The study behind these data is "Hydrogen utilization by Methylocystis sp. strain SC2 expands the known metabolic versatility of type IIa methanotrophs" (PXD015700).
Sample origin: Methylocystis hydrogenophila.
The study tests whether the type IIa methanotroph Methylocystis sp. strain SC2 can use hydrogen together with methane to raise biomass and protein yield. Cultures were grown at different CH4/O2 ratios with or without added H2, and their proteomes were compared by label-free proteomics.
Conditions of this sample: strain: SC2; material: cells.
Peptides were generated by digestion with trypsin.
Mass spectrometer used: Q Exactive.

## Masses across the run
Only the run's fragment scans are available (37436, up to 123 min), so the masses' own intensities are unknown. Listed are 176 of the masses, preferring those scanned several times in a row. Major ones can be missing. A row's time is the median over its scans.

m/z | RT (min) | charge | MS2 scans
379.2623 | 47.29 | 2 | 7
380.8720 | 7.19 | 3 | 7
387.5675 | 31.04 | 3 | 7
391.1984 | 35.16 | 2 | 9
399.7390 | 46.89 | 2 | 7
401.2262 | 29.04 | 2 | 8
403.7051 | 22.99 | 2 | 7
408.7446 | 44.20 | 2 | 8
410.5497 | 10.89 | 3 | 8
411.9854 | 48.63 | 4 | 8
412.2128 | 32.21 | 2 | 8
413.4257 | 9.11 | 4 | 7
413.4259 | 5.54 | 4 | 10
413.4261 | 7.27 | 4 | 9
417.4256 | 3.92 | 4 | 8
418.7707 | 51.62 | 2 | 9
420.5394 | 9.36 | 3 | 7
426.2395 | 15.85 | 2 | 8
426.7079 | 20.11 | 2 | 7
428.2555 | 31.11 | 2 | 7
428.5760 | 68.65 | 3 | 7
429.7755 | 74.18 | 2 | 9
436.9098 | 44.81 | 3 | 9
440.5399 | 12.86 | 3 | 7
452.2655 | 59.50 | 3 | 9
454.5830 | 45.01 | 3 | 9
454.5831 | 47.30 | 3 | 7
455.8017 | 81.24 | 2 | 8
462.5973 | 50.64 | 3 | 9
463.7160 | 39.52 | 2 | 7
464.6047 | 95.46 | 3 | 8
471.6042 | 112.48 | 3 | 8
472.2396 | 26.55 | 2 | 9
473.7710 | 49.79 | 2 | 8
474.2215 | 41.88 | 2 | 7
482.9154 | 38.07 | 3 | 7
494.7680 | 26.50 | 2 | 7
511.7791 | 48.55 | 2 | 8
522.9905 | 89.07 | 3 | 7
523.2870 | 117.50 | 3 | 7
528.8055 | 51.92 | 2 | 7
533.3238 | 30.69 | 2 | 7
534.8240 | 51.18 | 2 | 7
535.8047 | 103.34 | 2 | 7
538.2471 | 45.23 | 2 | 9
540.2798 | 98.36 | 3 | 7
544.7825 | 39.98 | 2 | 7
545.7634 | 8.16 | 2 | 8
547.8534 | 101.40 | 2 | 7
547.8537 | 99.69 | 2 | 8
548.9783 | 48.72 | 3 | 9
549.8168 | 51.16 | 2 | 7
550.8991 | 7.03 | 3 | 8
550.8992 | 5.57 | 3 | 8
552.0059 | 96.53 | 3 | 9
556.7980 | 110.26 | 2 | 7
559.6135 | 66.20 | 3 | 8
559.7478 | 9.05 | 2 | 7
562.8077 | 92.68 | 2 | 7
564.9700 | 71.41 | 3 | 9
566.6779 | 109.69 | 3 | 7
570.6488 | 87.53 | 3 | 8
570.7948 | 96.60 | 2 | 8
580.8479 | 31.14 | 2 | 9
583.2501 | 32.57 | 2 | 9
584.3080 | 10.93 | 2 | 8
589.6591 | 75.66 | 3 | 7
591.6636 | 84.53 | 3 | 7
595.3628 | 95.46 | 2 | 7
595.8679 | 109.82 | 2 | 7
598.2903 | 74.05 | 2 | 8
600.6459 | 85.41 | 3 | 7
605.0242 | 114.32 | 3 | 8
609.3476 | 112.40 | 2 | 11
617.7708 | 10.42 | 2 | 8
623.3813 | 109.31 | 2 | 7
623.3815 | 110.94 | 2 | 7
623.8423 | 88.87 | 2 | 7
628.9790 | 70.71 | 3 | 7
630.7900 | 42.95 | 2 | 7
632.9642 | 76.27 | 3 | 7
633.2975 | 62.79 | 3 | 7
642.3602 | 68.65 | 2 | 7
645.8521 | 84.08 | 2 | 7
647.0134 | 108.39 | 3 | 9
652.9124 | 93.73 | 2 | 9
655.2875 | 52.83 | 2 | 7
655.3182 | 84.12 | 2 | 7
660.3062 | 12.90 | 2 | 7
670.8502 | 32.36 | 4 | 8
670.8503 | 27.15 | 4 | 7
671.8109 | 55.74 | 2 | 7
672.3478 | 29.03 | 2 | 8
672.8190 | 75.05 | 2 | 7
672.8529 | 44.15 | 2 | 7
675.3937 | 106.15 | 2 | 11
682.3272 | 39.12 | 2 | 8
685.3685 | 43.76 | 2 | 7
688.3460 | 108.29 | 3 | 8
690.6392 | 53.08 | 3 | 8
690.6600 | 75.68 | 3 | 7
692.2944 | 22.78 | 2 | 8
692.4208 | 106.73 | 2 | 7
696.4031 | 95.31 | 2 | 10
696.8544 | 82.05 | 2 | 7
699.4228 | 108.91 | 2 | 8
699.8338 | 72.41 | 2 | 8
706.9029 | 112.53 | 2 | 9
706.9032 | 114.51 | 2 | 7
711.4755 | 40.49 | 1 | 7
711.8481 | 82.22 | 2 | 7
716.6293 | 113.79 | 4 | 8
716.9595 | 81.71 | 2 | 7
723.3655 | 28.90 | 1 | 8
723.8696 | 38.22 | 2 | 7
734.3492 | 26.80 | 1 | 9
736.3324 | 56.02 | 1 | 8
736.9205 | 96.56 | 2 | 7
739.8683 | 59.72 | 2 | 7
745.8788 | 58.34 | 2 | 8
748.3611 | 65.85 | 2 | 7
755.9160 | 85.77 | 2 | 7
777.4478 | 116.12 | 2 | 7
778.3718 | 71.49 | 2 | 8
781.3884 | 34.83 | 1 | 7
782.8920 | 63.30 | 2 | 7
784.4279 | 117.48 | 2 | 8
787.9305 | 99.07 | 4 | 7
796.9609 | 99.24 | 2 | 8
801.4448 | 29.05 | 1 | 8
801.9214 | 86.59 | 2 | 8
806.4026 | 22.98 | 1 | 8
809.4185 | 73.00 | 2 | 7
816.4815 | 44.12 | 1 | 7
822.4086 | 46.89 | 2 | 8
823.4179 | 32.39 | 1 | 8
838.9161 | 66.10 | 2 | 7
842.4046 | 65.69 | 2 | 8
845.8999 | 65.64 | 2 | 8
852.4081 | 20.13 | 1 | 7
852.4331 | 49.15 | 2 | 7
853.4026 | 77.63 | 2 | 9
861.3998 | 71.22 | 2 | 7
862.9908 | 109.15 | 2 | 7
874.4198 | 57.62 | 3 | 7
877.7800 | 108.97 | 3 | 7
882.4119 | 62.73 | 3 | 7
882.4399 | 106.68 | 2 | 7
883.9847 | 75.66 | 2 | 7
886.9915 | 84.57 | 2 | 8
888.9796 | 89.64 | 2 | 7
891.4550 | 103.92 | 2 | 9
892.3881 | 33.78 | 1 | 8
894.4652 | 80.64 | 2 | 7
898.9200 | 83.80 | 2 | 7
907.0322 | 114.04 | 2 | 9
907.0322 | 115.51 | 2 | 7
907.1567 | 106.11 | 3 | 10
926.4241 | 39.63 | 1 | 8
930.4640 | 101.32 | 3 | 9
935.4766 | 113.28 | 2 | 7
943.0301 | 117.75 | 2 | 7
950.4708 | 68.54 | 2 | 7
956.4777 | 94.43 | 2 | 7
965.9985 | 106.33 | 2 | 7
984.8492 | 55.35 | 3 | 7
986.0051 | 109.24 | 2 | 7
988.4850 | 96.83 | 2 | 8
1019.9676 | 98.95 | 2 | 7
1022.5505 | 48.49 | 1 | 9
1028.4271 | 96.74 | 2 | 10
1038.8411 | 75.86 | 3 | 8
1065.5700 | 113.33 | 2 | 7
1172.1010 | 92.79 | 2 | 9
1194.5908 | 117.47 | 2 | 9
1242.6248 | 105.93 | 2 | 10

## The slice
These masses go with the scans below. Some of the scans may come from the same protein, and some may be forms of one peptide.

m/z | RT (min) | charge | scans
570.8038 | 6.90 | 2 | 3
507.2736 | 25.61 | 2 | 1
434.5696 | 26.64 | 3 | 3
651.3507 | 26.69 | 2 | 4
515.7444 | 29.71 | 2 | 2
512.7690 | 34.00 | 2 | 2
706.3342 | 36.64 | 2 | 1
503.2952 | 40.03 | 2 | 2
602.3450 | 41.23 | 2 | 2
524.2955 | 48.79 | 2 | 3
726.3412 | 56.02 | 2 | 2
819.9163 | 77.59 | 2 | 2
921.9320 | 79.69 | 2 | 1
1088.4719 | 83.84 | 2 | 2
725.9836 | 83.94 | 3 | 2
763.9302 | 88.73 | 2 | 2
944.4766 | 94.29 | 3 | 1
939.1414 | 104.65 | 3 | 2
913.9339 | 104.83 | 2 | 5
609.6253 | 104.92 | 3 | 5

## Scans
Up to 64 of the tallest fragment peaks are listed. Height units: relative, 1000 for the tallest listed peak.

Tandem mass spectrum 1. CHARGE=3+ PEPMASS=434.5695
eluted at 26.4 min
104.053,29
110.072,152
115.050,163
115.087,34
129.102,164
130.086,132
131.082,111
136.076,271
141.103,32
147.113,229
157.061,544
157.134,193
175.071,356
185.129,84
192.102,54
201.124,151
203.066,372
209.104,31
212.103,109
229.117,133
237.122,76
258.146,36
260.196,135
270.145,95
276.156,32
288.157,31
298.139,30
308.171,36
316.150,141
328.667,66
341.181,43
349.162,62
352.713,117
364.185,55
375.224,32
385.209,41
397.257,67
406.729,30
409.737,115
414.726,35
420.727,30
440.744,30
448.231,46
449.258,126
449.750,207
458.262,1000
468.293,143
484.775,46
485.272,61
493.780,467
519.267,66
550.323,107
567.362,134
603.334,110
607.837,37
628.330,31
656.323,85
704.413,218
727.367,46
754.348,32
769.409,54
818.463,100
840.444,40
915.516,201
Call: SDLAPNHVAHIK
How sure: secure
Ions assigned:
110.072	Imm-H
129.102	y1-H2O+
130.086	y1-NH3+
147.113	y1+
157.134	LA-CO internal
175.071	a2+
185.129	LA internal
201.124	DL-CO internal
203.066	b2+
209.104	AH internal
212.103	PN internal
229.117	DL internal
260.196	y2+
288.157	a3+
298.139	b3-H2O+
308.171	HVA internal
316.150	b3+
349.162	PNH internal
352.713	y6++
397.257	y3+
409.737	y7++
448.231	PNHV internal
449.750	y8-NH3++
458.262	y8++
468.293	y4+
493.780	y9++
519.267	PNHVA internal
550.323	y10++
567.362	y5+
607.837	y11++
656.323	PNHVAH internal
704.413	y6+
818.463	y7+
915.516	y8+

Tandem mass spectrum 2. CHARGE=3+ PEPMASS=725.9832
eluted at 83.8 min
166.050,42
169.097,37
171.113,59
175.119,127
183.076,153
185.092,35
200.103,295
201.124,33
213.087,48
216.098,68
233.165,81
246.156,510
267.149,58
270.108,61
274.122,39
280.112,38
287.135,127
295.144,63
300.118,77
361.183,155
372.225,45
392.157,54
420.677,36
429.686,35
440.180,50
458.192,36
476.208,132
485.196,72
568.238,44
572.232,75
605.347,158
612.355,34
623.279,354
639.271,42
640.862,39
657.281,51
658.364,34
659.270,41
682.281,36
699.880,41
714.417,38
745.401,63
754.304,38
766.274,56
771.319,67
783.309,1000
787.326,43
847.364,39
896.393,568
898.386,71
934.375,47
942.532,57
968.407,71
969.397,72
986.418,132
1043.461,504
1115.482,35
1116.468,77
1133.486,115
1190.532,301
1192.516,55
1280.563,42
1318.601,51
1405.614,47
Call: AQSPDSANSQFFIC[+57.0215]FDDAR
How sure: secure
Ions assigned:
175.119	y1+
183.076	b2-NH3+
185.092	SP internal
200.103	b2+
213.087	PD internal
216.098	QS internal
246.156	y2+
267.149	FF-CO internal
270.108	b3-NH3+
274.122	IC[+57.0215] internal
287.135	b3+
295.144	FF internal
300.118	SPD internal
361.183	y3+
392.157	y6++
476.208	y4+
485.196	PDSAN internal
568.238	b6-H2O+
572.232	PDSANS internal
623.279	y5+
639.271	b7-H2O+
657.281	b7+
754.304	b8-NH3+
771.319	b8+
783.309	y6+
896.393	y7+
968.407	b10-H2O+
969.397	b10-NH3+
986.418	b10+
1043.461	y8+
1115.482	b11-H2O+
1116.468	b11-NH3+
1133.486	b11+
1190.532	y9+
1280.563	b12+
1405.614	y11+

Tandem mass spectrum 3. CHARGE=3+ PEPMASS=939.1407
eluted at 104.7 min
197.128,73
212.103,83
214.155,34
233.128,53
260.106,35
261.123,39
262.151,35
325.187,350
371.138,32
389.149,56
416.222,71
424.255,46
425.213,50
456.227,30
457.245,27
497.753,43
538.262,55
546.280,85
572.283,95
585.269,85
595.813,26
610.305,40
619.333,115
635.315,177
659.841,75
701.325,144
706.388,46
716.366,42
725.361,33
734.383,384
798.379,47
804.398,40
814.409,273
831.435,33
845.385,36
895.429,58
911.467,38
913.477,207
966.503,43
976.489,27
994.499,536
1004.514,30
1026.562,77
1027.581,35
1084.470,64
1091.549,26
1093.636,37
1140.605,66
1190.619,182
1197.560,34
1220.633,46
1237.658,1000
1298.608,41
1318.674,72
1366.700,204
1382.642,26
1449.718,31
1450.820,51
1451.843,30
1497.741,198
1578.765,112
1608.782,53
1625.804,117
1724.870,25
Call: VPHATEVPYPVQMEPNLVIEFYSR
How sure: secure
Ions assigned:
197.128	b2+
212.103	PN internal
233.128	PY-CO internal
260.106	QM internal
261.123	PY internal
262.151	y2+
325.187	PVQ internal
371.138	QME-H2O internal
389.149	QME internal
416.222	b8++
424.255	PNLV internal
425.213	y3+
456.227	PVQM internal
457.245	y7++
497.753	b9++
546.280	b10++
572.283	y4+
585.269	PVQME internal
595.813	b11++
619.333	y10++
635.315	b6+
659.841	b12++
701.325	y5+
706.388	a7+
716.366	b7-H2O+
725.361	b13++
734.383	b7+
804.398	y13-H2O++
814.409	y6+
831.435	b8+
895.429	b16++
911.467	y15++
913.477	y7+
966.503	a9+
976.489	b9-H2O+
994.499	b9+
1026.562	y8+
1091.549	b10+
1140.605	y9+
1190.619	b11+
1220.633	y10-NH3+
1237.658	y10+
1318.674	b12+
1366.700	y11+
1449.718	b13+
1497.741	y12+
1578.765	b14+
1608.782	y13-NH3+
1625.804	y13+
1724.870	y14+

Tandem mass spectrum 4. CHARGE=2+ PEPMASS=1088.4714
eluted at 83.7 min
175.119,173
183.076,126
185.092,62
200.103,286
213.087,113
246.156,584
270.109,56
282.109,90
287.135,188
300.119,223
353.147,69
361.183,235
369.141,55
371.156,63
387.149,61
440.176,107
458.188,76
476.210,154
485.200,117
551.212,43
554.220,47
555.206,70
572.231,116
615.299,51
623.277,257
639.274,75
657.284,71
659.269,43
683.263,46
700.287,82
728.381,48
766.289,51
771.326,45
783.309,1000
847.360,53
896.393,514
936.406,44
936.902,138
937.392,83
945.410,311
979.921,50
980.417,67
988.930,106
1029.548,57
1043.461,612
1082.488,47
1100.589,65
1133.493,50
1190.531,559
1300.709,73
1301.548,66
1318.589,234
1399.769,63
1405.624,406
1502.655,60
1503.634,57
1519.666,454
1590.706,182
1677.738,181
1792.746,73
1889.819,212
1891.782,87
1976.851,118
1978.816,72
The same neutral mass as scan 2, at another charge and at about the same time. Shared peaks include that scan's y3+, y4+, y5+, y6+, y7+, y8+, y9+ and y11+.
Call: AQSPDSANSQFFIC[+57.0215]FDDAR
How sure: secure
Ions assigned:
175.119	y1+
183.076	b2-NH3+
185.092	SP internal
200.103	b2+
213.087	PD internal
246.156	y2+
270.109	b3-NH3+
282.109	SPD-H2O internal
287.135	b3+
300.119	SPD internal
361.183	y3+
371.156	PDSA internal
387.149	SPDS internal
476.210	y4+
485.200	PDSAN internal
572.231	PDSANS internal
623.277	y5+
639.274	b7-H2O+
657.284	b7+
766.289	y6-NH3+
771.326	b8+
783.309	y6+
896.393	y7+
936.406	y16-H2O++
936.902	y16-NH3++
945.410	y16++
979.921	y17-H2O++
980.417	y17-NH3++
988.930	y17++
1043.461	y8+
1133.493	b11+
1190.531	y9+
1318.589	y10+
1405.624	y11+
1519.666	y12+
1590.706	y13+
1677.738	y14+
1792.746	y15+
1889.819	y16+
1976.851	y17+

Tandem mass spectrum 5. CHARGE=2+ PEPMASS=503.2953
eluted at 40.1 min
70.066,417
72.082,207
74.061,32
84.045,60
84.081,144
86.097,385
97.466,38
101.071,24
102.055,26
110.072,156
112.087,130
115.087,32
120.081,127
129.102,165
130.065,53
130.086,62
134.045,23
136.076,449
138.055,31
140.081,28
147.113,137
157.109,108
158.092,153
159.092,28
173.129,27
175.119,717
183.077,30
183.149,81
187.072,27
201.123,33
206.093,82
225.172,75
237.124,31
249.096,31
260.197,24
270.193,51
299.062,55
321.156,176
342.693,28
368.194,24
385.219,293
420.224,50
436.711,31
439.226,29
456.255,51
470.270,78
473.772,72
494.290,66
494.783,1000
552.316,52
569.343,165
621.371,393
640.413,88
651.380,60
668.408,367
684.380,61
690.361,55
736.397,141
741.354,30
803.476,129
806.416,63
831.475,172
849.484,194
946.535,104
Call: RLDAIVYR
How sure: secure
Ions assigned:
72.082	Imm-V
86.097	Imm-L/I
112.087	Imm-R-NH3
136.076	Imm-Y
157.109	y1-H2O+
158.092	y1-NH3+
175.119	y1+
187.072	DA internal
270.193	b2+
321.156	y2-NH3+
368.194	b3-NH3+
385.219	b3+
420.224	y3-NH3+
439.226	b4-NH3+
456.255	b4+
494.290	p-H2O++
494.783	p-NH3++
552.316	b5-NH3+
569.343	b5+
621.371	y5+
640.413	a6+
651.380	b6-NH3+
668.408	b6+
736.397	y6+
803.476	a7+
831.475	b7+
849.484	y7+

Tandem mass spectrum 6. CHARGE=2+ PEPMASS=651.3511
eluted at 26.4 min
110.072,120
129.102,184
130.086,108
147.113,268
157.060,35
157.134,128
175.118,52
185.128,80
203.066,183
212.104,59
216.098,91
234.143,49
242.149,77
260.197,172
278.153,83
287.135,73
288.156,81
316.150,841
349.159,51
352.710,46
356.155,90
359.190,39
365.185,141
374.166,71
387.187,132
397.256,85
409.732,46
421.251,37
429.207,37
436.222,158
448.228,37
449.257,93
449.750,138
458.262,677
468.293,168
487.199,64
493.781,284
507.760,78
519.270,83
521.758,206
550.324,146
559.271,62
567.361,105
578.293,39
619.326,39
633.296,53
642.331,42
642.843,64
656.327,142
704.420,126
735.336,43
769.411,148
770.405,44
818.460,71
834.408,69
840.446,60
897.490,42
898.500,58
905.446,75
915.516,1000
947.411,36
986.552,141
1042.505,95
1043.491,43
The same neutral mass as scan 1, at another charge and at about the same time. Recurring here: scan 1's y6+, y6++, y7+, y7++, y8+, y8++, y9++ and y10++.
Call: SDLAPNHVAHIK
How sure: secure
Ions assigned:
110.072	Imm-H
129.102	y1-H2O+
130.086	y1-NH3+
147.113	y1+
157.134	LA-CO internal
185.128	LA internal
203.066	b2+
212.104	PN internal
260.197	y2+
288.156	a3+
316.150	b3+
349.159	PNH internal
352.710	y6++
359.190	a4+
387.187	b4+
397.256	y3+
409.732	y7++
448.228	PNHV internal
449.750	y8-NH3++
458.262	y8++
468.293	y4+
493.781	y9++
519.270	PNHVA internal
521.758	b10++
550.324	y10++
567.361	y5+
578.293	b11++
642.843	p-NH3++
656.327	PNHVAH internal
704.420	y6+
735.336	b7+
818.460	y7+
834.408	b8+
905.446	b9+
915.516	y8+
986.552	y9+
1042.505	b10+

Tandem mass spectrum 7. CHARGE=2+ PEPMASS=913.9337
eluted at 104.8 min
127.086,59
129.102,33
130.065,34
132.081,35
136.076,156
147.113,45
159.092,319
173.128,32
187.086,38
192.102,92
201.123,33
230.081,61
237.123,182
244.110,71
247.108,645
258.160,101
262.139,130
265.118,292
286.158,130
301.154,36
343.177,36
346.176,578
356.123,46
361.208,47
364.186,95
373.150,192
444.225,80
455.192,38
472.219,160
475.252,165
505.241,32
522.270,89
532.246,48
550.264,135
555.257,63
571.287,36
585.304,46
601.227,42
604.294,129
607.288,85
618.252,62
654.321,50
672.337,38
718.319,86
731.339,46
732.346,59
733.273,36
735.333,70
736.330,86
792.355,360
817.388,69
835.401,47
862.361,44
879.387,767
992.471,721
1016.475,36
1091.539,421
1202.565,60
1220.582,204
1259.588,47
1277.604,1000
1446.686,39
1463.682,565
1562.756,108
Call: YTVWGEVISGMENVDK
How sure: secure
Ions assigned:
129.102	y1-H2O+
136.076	Imm-Y
147.113	y1+
159.092	Imm-W
173.128	TV-CO internal
201.123	TV internal
237.123	a2+
244.110	WG internal
247.108	b2-H2O+
262.139	y2+
265.118	b2+
343.177	VWG internal
346.176	b3-H2O+
361.208	y3+
364.186	b3+
373.150	WGE internal
444.225	TVWG internal
472.219	VWGE internal
475.252	y4+
522.270	a4+
550.264	b4+
604.294	y5+
607.288	b5+
718.319	b6-H2O+
732.346	y13++
735.333	y6+
736.330	b6+
792.355	y7+
817.388	b7-H2O+
835.401	b7+
862.361	y8-NH3+
879.387	y8+
992.471	y9+
1091.539	y10+
1202.565	y11-H2O+
1220.582	y11+
1259.588	y12-H2O+
1277.604	y12+
1463.682	y13+
1562.756	y14+

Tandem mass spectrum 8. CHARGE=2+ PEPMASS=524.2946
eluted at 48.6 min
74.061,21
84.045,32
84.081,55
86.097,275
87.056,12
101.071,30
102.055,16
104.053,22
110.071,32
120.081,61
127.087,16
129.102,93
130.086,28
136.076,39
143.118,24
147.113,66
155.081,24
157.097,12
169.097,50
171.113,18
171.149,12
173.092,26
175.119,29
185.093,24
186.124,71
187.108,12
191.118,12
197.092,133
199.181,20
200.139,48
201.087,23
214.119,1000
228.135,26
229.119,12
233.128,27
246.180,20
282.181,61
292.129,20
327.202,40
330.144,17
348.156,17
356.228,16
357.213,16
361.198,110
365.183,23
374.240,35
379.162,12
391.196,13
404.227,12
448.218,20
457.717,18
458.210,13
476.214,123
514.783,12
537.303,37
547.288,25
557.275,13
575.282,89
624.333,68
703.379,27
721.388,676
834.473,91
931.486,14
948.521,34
Call: VNIPSYQVK
How sure: secure
Ions assigned:
84.045	Imm-Q-NH3
84.081	Imm-K-NH3
86.097	Imm-L/I
87.056	Imm-N
101.071	Imm-Q
129.102	y1-H2O+
130.086	y1-NH3+
136.076	Imm-Y
147.113	y1+
157.097	PS-CO internal
185.093	PS internal
186.124	a2+
197.092	b2-NH3+
200.139	NI-CO internal
214.119	b2+
228.135	NI internal
246.180	y2+
292.129	YQ internal
327.202	b3+
330.144	PSY-H2O internal
348.156	PSY internal
356.228	y3-H2O+
357.213	y3-NH3+
361.198	y6++
374.240	y3+
379.162	SYQ internal
391.196	YQV internal
476.214	PSYQ internal
537.303	y4+
575.282	PSYQV internal
624.333	y5+
703.379	y6-H2O+
721.388	y6+
834.473	y7+
931.486	y8-NH3+
948.521	y8+

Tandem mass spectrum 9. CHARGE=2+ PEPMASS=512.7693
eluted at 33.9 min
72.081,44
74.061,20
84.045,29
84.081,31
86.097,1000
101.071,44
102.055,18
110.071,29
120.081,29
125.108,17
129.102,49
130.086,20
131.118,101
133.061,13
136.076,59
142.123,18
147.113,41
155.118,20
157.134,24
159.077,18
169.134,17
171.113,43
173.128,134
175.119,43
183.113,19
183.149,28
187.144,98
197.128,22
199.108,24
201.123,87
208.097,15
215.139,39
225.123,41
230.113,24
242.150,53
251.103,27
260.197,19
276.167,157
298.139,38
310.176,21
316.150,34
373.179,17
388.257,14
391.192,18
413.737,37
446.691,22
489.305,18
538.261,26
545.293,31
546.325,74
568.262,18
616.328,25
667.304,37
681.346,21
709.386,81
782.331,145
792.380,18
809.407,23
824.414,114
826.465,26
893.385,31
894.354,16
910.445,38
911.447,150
Call: LSDYGTQLK
How sure: secure
Ions assigned:
74.061	Imm-T
84.045	Imm-Q-NH3
84.081	Imm-K-NH3
86.097	Imm-L/I
101.071	Imm-Q
129.102	y1-H2O+
130.086	y1-NH3+
136.076	Imm-Y
147.113	y1+
159.077	GT internal
173.128	a2+
183.113	b2-H2O+
201.123	b2+
230.113	TQ internal
242.150	QL internal
260.197	y2+
298.139	b3-H2O+
316.150	b3+
388.257	y3+
489.305	y4+
546.325	y5+
709.386	y6+
824.414	y7+
911.447	y8+

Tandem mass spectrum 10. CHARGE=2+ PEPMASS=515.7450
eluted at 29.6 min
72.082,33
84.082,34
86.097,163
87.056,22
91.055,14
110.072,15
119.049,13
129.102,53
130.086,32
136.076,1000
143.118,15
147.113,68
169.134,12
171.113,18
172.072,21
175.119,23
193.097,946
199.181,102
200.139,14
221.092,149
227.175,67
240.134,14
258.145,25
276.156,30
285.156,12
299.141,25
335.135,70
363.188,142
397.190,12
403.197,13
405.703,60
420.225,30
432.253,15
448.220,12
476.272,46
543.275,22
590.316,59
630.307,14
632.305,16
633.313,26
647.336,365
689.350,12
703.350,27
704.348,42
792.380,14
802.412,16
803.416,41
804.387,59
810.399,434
Call: GYYGNISEK
How sure: secure
Ions assigned:
84.082	Imm-K-NH3
86.097	Imm-L/I
87.056	Imm-N
129.102	y1-H2O+
130.086	y1-NH3+
136.076	Imm-Y
147.113	y1+
172.072	GN internal
193.097	a2+
221.092	b2+
258.145	y2-H2O+
276.156	y2+
285.156	GNI internal
335.135	YGN internal
363.188	y3+
397.190	y7-NH3++
405.703	y7++
448.220	YGNI internal
476.272	y4+
590.316	y5+
630.307	y6-NH3+
647.336	y6+
810.399	y7+

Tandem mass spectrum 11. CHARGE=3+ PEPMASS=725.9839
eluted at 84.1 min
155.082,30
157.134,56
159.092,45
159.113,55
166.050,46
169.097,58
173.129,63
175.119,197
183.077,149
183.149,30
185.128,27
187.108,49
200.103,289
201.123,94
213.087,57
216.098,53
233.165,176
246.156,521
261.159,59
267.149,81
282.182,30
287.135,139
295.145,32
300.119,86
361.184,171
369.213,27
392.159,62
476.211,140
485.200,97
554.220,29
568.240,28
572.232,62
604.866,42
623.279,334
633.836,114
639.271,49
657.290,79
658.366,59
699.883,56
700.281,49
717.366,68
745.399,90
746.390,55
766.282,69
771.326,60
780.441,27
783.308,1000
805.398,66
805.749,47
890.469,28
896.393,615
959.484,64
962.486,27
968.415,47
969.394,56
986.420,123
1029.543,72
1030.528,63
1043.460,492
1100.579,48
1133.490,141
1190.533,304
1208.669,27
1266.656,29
Same neutral mass as scan 4, at another charge and at about the same time. The peaks in common include that scan's y2+, y3+, y4+, y5+, y6+, y7+, y8+ and y9+.
Call: AQSPDSANSQFFIC[+57.0215]FDDAR
How sure: secure
Ions assigned:
175.119	y1+
183.077	b2-NH3+
200.103	b2+
213.087	PD internal
216.098	QS internal
233.165	FI-CO internal
246.156	y2+
261.159	FI internal
267.149	FF-CO internal
287.135	b3+
295.145	FF internal
300.119	SPD internal
361.184	y3+
392.159	y6++
476.211	y4+
485.200	PDSAN internal
568.240	b6-H2O+
572.232	PDSANS internal
623.279	y5+
639.271	b7-H2O+
657.290	b7+
766.282	y6-NH3+
771.326	b8+
783.308	y6+
896.393	y7+
968.415	b10-H2O+
969.394	b10-NH3+
986.420	b10+
1043.460	y8+
1133.490	b11+
1190.533	y9+

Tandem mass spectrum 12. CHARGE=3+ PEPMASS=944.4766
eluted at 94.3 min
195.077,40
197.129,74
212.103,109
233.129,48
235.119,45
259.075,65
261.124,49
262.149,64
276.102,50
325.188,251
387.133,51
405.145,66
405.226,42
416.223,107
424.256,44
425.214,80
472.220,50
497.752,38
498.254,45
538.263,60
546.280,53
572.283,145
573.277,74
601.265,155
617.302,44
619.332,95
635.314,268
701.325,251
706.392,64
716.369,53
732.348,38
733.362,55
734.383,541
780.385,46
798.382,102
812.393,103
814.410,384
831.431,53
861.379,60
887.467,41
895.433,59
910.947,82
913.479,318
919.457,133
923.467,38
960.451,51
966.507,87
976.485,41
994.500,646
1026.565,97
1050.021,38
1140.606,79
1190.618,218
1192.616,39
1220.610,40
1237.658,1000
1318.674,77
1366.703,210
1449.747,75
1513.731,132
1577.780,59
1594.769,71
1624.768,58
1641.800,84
Against scan 3, the neutral mass is about 16.01 Da heavier. Recurring here: scan 3's y5+, y6+, y7+, y8+, y9+, y10+, y10++ and y11+. Moved by the same mass, divided by the ion's charge: scan 3's b13++ to 733.362, b14+ to 1594.769, y12+ to 1513.731, y13+ to 1641.800, y15++ to 919.457.
Call: VPHATEVPYPVQM[+15.9949]EPNLVIEFYSR
How sure: secure
Ions assigned:
197.129	b2+
212.103	PN internal
233.129	PY-CO internal
235.119	PH internal
261.124	PY internal
262.149	y2+
276.102	QM[+15.9949] internal
325.188	PVQ internal
387.133	QM[+15.9949]E-H2O internal
405.145	QM[+15.9949]E internal
405.226	b4+
416.223	b8++
424.256	PNLV internal
425.214	y3+
472.220	PVQM[+15.9949] internal
497.752	b9++
498.254	b9++ isotope
546.280	b10++
572.283	y4+
601.265	PVQM[+15.9949]E internal
617.302	b6-H2O+
619.332	y10++
635.314	b6+
701.325	y5+
706.392	a7+
716.369	b7-H2O+
733.362	b13++
734.383	b7+
812.393	y13-H2O++
814.410	y6+
831.431	b8+
887.467	y15-CH4SO++
910.947	y15-NH3++
913.479	y7+
919.457	y15++
966.507	a9+
976.485	b9-H2O+
994.500	b9+
1026.565	y8+
1140.606	y9+
1190.618	b11+
1237.658	y10+
1318.674	b12+
1366.703	y11+
1449.747	y12-CH4SO+
1513.731	y12+
1594.769	b14+
1624.768	y13-NH3+
1641.800	y13+

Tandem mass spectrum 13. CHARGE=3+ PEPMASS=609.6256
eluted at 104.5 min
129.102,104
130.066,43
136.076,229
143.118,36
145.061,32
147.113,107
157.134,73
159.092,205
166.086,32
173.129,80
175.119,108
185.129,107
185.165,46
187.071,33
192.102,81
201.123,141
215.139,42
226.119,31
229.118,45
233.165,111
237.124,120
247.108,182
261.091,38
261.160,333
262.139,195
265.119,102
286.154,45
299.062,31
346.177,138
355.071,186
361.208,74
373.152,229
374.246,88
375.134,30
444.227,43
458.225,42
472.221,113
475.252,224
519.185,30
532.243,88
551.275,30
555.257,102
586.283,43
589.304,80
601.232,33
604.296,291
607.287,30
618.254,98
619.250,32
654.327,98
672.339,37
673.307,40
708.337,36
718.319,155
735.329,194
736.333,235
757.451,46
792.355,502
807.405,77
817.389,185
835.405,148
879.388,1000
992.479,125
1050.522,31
The same neutral mass as scan 7, in a different charge state and at about the same time. Recurring here: scan 7's y2+, y3+, y4+, y5+, y6+, y7+, y8+ and y9+.
Call: YTVWGEVISGMENVDK
How sure: secure
Ions assigned:
129.102	y1-H2O+
136.076	Imm-Y
145.061	SG internal
147.113	y1+
159.092	Imm-W
173.129	TV-CO internal
187.071	GE internal
201.123	TV internal
229.118	EV internal
237.124	a2+
247.108	b2-H2O+
261.091	ME internal
262.139	y2+
265.119	b2+
286.154	VW internal
346.177	b3-H2O+
361.208	y3+
373.152	WGE internal
375.134	MEN internal
444.227	TVWG internal
458.225	y4-NH3+
472.221	VWGE internal
475.252	y4+
586.283	y5-H2O+
604.296	y5+
607.287	b5+
708.337	a6+
718.319	b6-H2O+
735.329	y6+
736.333	b6+
792.355	y7+
807.405	a7+
817.389	b7-H2O+
835.405	b7+
879.388	y8+
992.479	y9+

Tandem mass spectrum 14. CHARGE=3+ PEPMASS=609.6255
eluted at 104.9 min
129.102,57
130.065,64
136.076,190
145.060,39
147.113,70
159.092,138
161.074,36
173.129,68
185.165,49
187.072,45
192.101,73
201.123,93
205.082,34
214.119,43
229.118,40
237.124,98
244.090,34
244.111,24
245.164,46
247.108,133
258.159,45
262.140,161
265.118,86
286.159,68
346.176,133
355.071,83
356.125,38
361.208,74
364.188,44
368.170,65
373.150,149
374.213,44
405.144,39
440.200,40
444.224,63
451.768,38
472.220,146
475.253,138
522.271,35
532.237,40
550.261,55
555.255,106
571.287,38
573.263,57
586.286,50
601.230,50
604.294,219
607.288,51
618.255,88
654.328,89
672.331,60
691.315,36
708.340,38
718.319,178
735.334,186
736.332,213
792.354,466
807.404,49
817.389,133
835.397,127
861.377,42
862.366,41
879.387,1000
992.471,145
Same precursor as scan 13 and at about the same time. Recurring here: that scan's y2+, y3+, y4+, y5+, y6+, y7+, y8+ and y9+.
Call: YTVWGEVISGMENVDK
How sure: secure
Ions assigned:
129.102	y1-H2O+
136.076	Imm-Y
145.060	SG internal
147.113	y1+
159.092	Imm-W
173.129	TV-CO internal
187.072	GE internal
201.123	TV internal
214.119	NV internal
229.118	EV internal
237.124	a2+
244.090	EN internal
247.108	b2-H2O+
262.140	y2+
265.118	b2+
346.176	b3-H2O+
361.208	y3+
364.188	b3+
368.170	y6++
373.150	WGE internal
405.144	SGME internal
440.200	y8++
444.224	TVWG internal
472.220	VWGE internal
475.253	y4+
522.271	a4+
550.261	b4+
586.286	y5-H2O+
604.294	y5+
607.288	b5+
708.340	a6+
718.319	b6-H2O+
735.334	y6+
736.332	b6+
792.354	y7+
807.404	a7+
817.389	b7-H2O+
835.397	b7+
861.377	y8-H2O+
862.366	y8-NH3+
879.387	y8+
992.471	y9+

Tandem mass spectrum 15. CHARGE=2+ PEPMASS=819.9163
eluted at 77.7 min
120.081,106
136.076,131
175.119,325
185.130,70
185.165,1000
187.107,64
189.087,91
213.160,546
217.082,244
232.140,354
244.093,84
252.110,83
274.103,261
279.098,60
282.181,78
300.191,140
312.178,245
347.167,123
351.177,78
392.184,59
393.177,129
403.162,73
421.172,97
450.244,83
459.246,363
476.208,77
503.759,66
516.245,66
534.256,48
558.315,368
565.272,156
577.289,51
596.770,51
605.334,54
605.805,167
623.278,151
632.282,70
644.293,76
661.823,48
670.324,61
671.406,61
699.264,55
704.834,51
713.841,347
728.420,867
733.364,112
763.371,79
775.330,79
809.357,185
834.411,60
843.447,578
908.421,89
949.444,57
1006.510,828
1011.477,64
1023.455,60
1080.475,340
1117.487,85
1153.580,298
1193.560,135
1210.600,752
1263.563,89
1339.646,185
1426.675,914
Call: LVSEGFYDGIVFHR
How sure: secure
Ions assigned:
120.081	Imm-F
136.076	Imm-Y
175.119	y1+
185.165	a2+
187.107	VS internal
189.087	SE-CO internal
213.160	b2+
217.082	SE internal
274.103	SEG internal
279.098	YD internal
282.181	b3-H2O+
300.191	b3+
312.178	y2+
421.172	SEGF internal
459.246	y3+
503.759	y8++
558.315	y4+
577.289	y9++
605.805	y10++
670.324	y11++
704.834	y12-H2O++
713.841	y12++
728.420	y6+
763.371	y13++
843.447	y7+
1006.510	y8+
1153.580	y9+
1210.600	y10+
1339.646	y11+
1426.675	y12+

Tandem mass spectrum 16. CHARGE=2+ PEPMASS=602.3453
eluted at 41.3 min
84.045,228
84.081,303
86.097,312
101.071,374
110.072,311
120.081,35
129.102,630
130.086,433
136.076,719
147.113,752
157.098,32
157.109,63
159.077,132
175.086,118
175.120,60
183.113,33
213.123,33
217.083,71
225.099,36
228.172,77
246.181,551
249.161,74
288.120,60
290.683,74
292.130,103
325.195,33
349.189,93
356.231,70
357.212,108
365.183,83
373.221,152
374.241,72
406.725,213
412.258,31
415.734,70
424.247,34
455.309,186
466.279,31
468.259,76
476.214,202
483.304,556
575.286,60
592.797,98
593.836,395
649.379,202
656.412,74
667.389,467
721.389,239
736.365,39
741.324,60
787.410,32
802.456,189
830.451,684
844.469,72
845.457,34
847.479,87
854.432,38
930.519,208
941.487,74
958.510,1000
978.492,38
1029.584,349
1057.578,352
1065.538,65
Compared with scan 8, the neutral mass is about 156.10 Da heavier. The peaks in common include that scan's y1+, y2+, y3+ and y6+. Shifted by that mass: scan 8's b3+ to 483.304 (b4+ here).
Call: RVNIPSYQVK
How sure: secure
Ions assigned:
84.045	Imm-Q-NH3
84.081	Imm-K-NH3
86.097	Imm-L/I
101.071	Imm-Q
129.102	y1-H2O+
130.086	y1-NH3+
136.076	Imm-Y
147.113	y1+
228.172	y2-H2O+
246.181	y2+
290.683	b5++
292.130	YQ internal
325.195	b6-H2O++
356.231	y3-H2O+
357.212	y3-NH3+
374.241	y3+
406.725	b7-H2O++
415.734	b7++
455.309	a4+
466.279	b4-NH3+
476.214	PSYQ internal
483.304	b4+
575.286	PSYQV internal
593.836	p-NH3++
649.379	b6-H2O+
667.389	b6+
721.389	y6+
802.456	a7+
830.451	b7+
930.519	a8+
941.487	b8-NH3+
958.510	b8+
1029.584	a9+
1057.578	b9+

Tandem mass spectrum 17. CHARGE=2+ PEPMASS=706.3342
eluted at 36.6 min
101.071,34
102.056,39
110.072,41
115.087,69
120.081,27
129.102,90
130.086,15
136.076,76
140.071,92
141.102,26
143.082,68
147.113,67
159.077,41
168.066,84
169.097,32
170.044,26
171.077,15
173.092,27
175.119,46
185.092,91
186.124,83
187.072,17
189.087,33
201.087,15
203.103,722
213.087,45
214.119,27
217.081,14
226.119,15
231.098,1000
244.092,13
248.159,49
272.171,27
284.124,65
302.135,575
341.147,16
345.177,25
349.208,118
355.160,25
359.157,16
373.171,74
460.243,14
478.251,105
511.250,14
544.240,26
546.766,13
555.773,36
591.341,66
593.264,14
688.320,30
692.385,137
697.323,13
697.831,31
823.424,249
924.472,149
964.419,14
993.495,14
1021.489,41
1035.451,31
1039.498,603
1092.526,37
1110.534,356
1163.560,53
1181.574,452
Call: TEAADTMTLETTK
How sure: secure
Ions assigned:
102.056	Imm-E
115.087	AA-CO internal
129.102	y1-H2O+
130.086	y1-NH3+
143.082	AA internal
147.113	y1+
159.077	AD-CO internal
173.092	EA-CO internal
187.072	AD internal
189.087	DT-CO internal
201.087	EA internal
203.103	a2+
213.087	b2-H2O+
217.081	DT internal
231.098	b2+
248.159	y2+
284.124	b3-H2O+
302.135	b3+
345.177	a4+
349.208	y3+
355.160	b4-H2O+
359.157	AADT internal
373.171	b4+
460.243	y4-H2O+
478.251	y4+
511.250	y9-H2O++
546.766	y10-H2O++
555.773	y10++
591.341	y5+
692.385	y6+
823.424	y7+
924.472	y8+
1021.489	y9-H2O+
1039.498	y9+
1092.526	y10-H2O+
1110.534	y10+
1163.560	y11-H2O+
1181.574	y11+

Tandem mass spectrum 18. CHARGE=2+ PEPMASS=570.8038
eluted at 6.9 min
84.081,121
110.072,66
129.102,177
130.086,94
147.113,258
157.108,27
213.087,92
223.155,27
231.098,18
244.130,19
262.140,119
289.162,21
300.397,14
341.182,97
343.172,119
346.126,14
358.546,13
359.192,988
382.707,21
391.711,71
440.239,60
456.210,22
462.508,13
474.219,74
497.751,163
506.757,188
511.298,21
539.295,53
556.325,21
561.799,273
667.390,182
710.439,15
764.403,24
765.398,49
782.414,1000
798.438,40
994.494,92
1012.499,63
Call: RGEPVKDPDK
How sure: secure
Ions assigned:
84.081	Imm-K-NH3
129.102	y1-H2O+
130.086	y1-NH3+
147.113	y1+
213.087	DP internal
244.130	y2-H2O+
262.140	y2+
341.182	y3-H2O+
343.172	b3+
359.192	y3+
382.707	b7-H2O++
391.711	b7++
440.239	b8++
456.210	y4-H2O+
474.219	y4+
497.751	b9++
511.298	a5+
539.295	b5+
561.799	p-H2O++
667.390	b6+
764.403	b7-H2O+
782.414	b7+
798.438	y7+
994.494	b9+

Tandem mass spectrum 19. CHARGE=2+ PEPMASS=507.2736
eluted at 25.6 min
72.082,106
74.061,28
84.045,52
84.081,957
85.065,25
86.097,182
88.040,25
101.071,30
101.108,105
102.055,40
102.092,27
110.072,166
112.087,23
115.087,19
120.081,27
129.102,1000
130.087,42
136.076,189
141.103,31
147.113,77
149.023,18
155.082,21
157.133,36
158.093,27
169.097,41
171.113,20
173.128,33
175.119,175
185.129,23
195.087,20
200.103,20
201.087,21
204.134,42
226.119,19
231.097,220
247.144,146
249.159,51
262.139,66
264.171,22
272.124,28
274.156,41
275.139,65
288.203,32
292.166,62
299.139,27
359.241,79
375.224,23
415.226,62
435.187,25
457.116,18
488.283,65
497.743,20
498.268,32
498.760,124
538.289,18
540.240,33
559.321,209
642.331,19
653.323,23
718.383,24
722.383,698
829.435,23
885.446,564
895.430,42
Call: KYYAEAIR
How sure: secure
Ions assigned:
84.045	Imm-E-H2O
84.081	Imm-K-NH3
86.097	Imm-L/I
101.108	a1+
102.055	Imm-E
112.087	Imm-R-NH3
136.076	Imm-Y
157.133	AI-CO internal
158.093	y1-NH3+
175.119	y1+
185.129	AI internal
201.087	AE internal
264.171	a2+
272.124	AEA internal
274.156	b2-H2O+
275.139	b2-NH3+
288.203	y2+
292.166	b2+
359.241	y3+
435.187	YAEA internal
488.283	y4+
498.268	p-H2O++
498.760	p-NH3++
559.321	y5+
722.383	y6+
885.446	y7+

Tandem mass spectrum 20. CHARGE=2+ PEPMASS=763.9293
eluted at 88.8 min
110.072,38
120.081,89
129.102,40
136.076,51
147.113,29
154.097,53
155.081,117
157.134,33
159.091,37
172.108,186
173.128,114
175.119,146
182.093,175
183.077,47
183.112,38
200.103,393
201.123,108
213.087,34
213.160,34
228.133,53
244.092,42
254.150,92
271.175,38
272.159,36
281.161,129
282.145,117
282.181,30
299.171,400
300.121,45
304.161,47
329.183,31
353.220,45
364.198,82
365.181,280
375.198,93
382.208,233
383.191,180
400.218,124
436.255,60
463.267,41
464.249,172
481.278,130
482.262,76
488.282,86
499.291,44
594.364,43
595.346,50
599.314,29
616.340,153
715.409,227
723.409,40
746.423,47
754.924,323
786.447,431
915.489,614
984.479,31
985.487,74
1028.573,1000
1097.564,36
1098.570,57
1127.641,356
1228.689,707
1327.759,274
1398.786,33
Call: QAVTVLEAVQLAER
How sure: secure
Ions assigned:
172.108	a2+
173.128	VT-CO internal
175.119	y1+
182.093	b2-H2O+
183.077	b2-NH3+
183.112	VT-H2O internal
200.103	b2+
201.123	VT internal
213.160	VL internal
228.133	VQ internal
254.150	AVT-H2O internal
271.175	a3+
272.159	AVT internal
281.161	b3-H2O+
282.145	b3-NH3+
299.171	b3+
304.161	y2+
375.198	y3+
382.208	b4-H2O+
383.191	b4-NH3+
400.218	b4+
481.278	b5-H2O+
482.262	b5-NH3+
488.282	y4+
499.291	b5+
594.364	b6-H2O+
595.346	b6-NH3+
599.314	y5-NH3+
616.340	y5+
715.409	y6+
723.409	b7-H2O+
754.924	p-H2O++
786.447	y7+
915.489	y8+
1028.573	y9+
1127.641	y10+
1228.689	y11+
1327.759	y12+
1398.786	y13+

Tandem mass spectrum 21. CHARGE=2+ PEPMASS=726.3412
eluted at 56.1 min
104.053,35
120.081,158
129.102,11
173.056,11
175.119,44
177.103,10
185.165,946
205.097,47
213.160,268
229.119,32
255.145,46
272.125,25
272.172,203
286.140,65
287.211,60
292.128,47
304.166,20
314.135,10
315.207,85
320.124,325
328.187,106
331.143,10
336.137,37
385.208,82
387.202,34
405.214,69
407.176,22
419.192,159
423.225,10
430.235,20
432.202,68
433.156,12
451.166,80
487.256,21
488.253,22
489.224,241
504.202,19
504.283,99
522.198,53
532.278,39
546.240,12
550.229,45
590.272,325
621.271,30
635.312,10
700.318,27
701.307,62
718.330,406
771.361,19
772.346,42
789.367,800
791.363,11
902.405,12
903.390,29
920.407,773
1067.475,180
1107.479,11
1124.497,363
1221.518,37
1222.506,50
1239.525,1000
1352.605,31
Call: VIDGFMAQTGC[+57.0215]PR
How sure: secure
Ions assigned:
104.053	Imm-M
120.081	Imm-F
173.056	DG internal
175.119	y1+
177.103	GF-CO internal
185.165	a2+
205.097	GF internal
213.160	b2+
229.119	ID internal
255.145	y2-NH3+
272.172	y2+
286.140	IDG internal
320.124	DGF internal
328.187	b3+
331.143	MAQ internal
336.137	GFM internal
385.208	b4+
407.176	GFMA internal
432.202	y3+
451.166	DGFM internal
489.224	y4+
504.283	a5+
532.278	b5+
590.272	y5+
700.318	y6-H2O+
701.307	y6-NH3+
718.330	y6+
771.361	y7-H2O+
772.346	y7-NH3+
789.367	y7+
902.405	y8-H2O+
903.390	y8-NH3+
920.407	y8+
1067.475	y9+
1107.479	y10-NH3+
1124.497	y10+
1221.518	y11-H2O+
1222.506	y11-NH3+
1239.525	y11+
1352.605	y12+

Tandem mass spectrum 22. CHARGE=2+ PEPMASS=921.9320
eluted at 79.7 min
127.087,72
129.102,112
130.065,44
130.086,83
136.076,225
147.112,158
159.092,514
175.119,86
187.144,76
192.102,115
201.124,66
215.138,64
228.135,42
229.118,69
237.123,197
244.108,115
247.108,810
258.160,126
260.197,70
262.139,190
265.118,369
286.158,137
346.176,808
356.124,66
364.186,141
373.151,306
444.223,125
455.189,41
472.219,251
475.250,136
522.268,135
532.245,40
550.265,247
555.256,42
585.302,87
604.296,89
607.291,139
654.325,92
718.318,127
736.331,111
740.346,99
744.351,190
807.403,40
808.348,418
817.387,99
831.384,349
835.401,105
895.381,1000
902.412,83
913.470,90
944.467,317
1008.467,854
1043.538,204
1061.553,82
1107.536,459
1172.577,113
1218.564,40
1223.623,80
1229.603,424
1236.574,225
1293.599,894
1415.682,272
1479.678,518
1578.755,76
Relative to scan 13, the neutral mass is about 15.99 Da heavier. Shared peaks include scan 13's b2+, b5+, b6+, b7+, y1+, y2+, y4+ and y5+. Moved by the same mass: scan 13's y7+ to 808.348, y8+ to 895.381, y9+ to 1008.467.
Call: YTVWGEVISGM[+15.9949]ENVDK
How sure: secure
Ions assigned:
129.102	y1-H2O+
130.086	y1-NH3+
136.076	Imm-Y
147.112	y1+
159.092	Imm-W
201.124	TV internal
229.118	EV internal
237.123	a2+
244.108	WG internal
247.108	b2-H2O+
258.160	VW-CO internal
262.139	y2+
265.118	b2+
286.158	VW internal
346.176	b3-H2O+
364.186	b3+
373.151	WGE internal
444.223	TVWG internal
472.219	VWGE internal
475.250	y4+
522.268	a4+
550.265	b4+
604.296	y5+
607.291	b5+
718.318	b6-H2O+
736.331	b6+
740.346	y13++
744.351	y7-CH4SO+
807.403	a7+
808.348	y7+
817.387	b7-H2O+
831.384	y8-CH4SO+
835.401	b7+
895.381	y8+
944.467	y9-CH4SO+
1008.467	y9+
1043.538	y10-CH4SO+
1107.536	y10+
1172.577	y11-CH4SO+
1218.564	y11-H2O+
1229.603	y12-CH4SO+
1236.574	y11+
1293.599	y12+
1415.682	y13-CH4SO+
1479.678	y13+
1578.755	y14+

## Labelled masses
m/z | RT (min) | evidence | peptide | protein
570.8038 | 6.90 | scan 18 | RGEPVKDPDK | Peptidyl-prolyl cis-trans isomerase (A0ABX6EN91)
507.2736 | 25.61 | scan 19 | KYYAEAIR | rpsD
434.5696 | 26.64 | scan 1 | SDLAPNHVAHIK | Peptidyl-prolyl cis-trans isomerase (A0ABX6EN91)
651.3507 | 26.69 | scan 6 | SDLAPNHVAHIK | Peptidyl-prolyl cis-trans isomerase (A0ABX6EN91)
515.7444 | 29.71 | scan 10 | GYYGNISEK | rpsD
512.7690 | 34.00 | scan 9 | LSDYGTQLK | rpsD
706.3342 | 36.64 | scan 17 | TEAADTMTLETTK | Peptidyl-prolyl cis-trans isomerase (A0ABX6EN91)
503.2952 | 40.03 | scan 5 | RLDAIVYR | rpsD
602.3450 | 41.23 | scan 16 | RVNIPSYQVK | rpsD
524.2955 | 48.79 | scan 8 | VNIPSYQVK | rpsD
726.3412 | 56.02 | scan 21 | VIDGFMAQTGC[+57.0215]PR | Peptidyl-prolyl cis-trans isomerase (A0ABX6EN91)
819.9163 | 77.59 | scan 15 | LVSEGFYDGIVFHR | Peptidyl-prolyl cis-trans isomerase (A0ABX6EN91)
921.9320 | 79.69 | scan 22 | YTVWGEVISGM[+15.9949]ENVDK | Peptidyl-prolyl cis-trans isomerase (A0ABX6EN91)
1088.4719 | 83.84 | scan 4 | AQSPDSANSQFFIC[+57.0215]FDDAR | Peptidyl-prolyl cis-trans isomerase (A0ABX6EN91)
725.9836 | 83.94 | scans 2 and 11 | AQSPDSANSQFFIC[+57.0215]FDDAR | Peptidyl-prolyl cis-trans isomerase (A0ABX6EN91)
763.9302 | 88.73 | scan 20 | QAVTVLEAVQLAER | rpsD
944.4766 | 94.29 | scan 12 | VPHATEVPYPVQM[+15.9949]EPNLVIEFYSR | rpsD
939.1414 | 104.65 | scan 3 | VPHATEVPYPVQMEPNLVIEFYSR | rpsD
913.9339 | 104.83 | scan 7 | YTVWGEVISGMENVDK | Peptidyl-prolyl cis-trans isomerase (A0ABX6EN91)
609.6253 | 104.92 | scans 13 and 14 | YTVWGEVISGMENVDK | Peptidyl-prolyl cis-trans isomerase (A0ABX6EN91)

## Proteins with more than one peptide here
- Scans 1, 2, 4, 6, 7, 11, 13, 14, 15, 17, 18, 21 and 22: 7 peptides of Peptidyl-prolyl cis-trans isomerase (F7D13_15630, A0ABX6EN91, Methylocystis rosea). These scans cover residues 2-14, 23-34, 36-62, 93-111, 117-132 and 135-144 of its 151 residues.
- Scans 3, 5, 8, 9, 10, 12, 16, 19 and 20: 8 peptides of Small ribosomal subunit protein uS4 (rpsD, A0ABX6EM58, Methylocystis rosea). These scans cover residues 45-53, 60-68, 72-79, 95-102, 127-136, 149-162 and 182-205 of its 205 residues.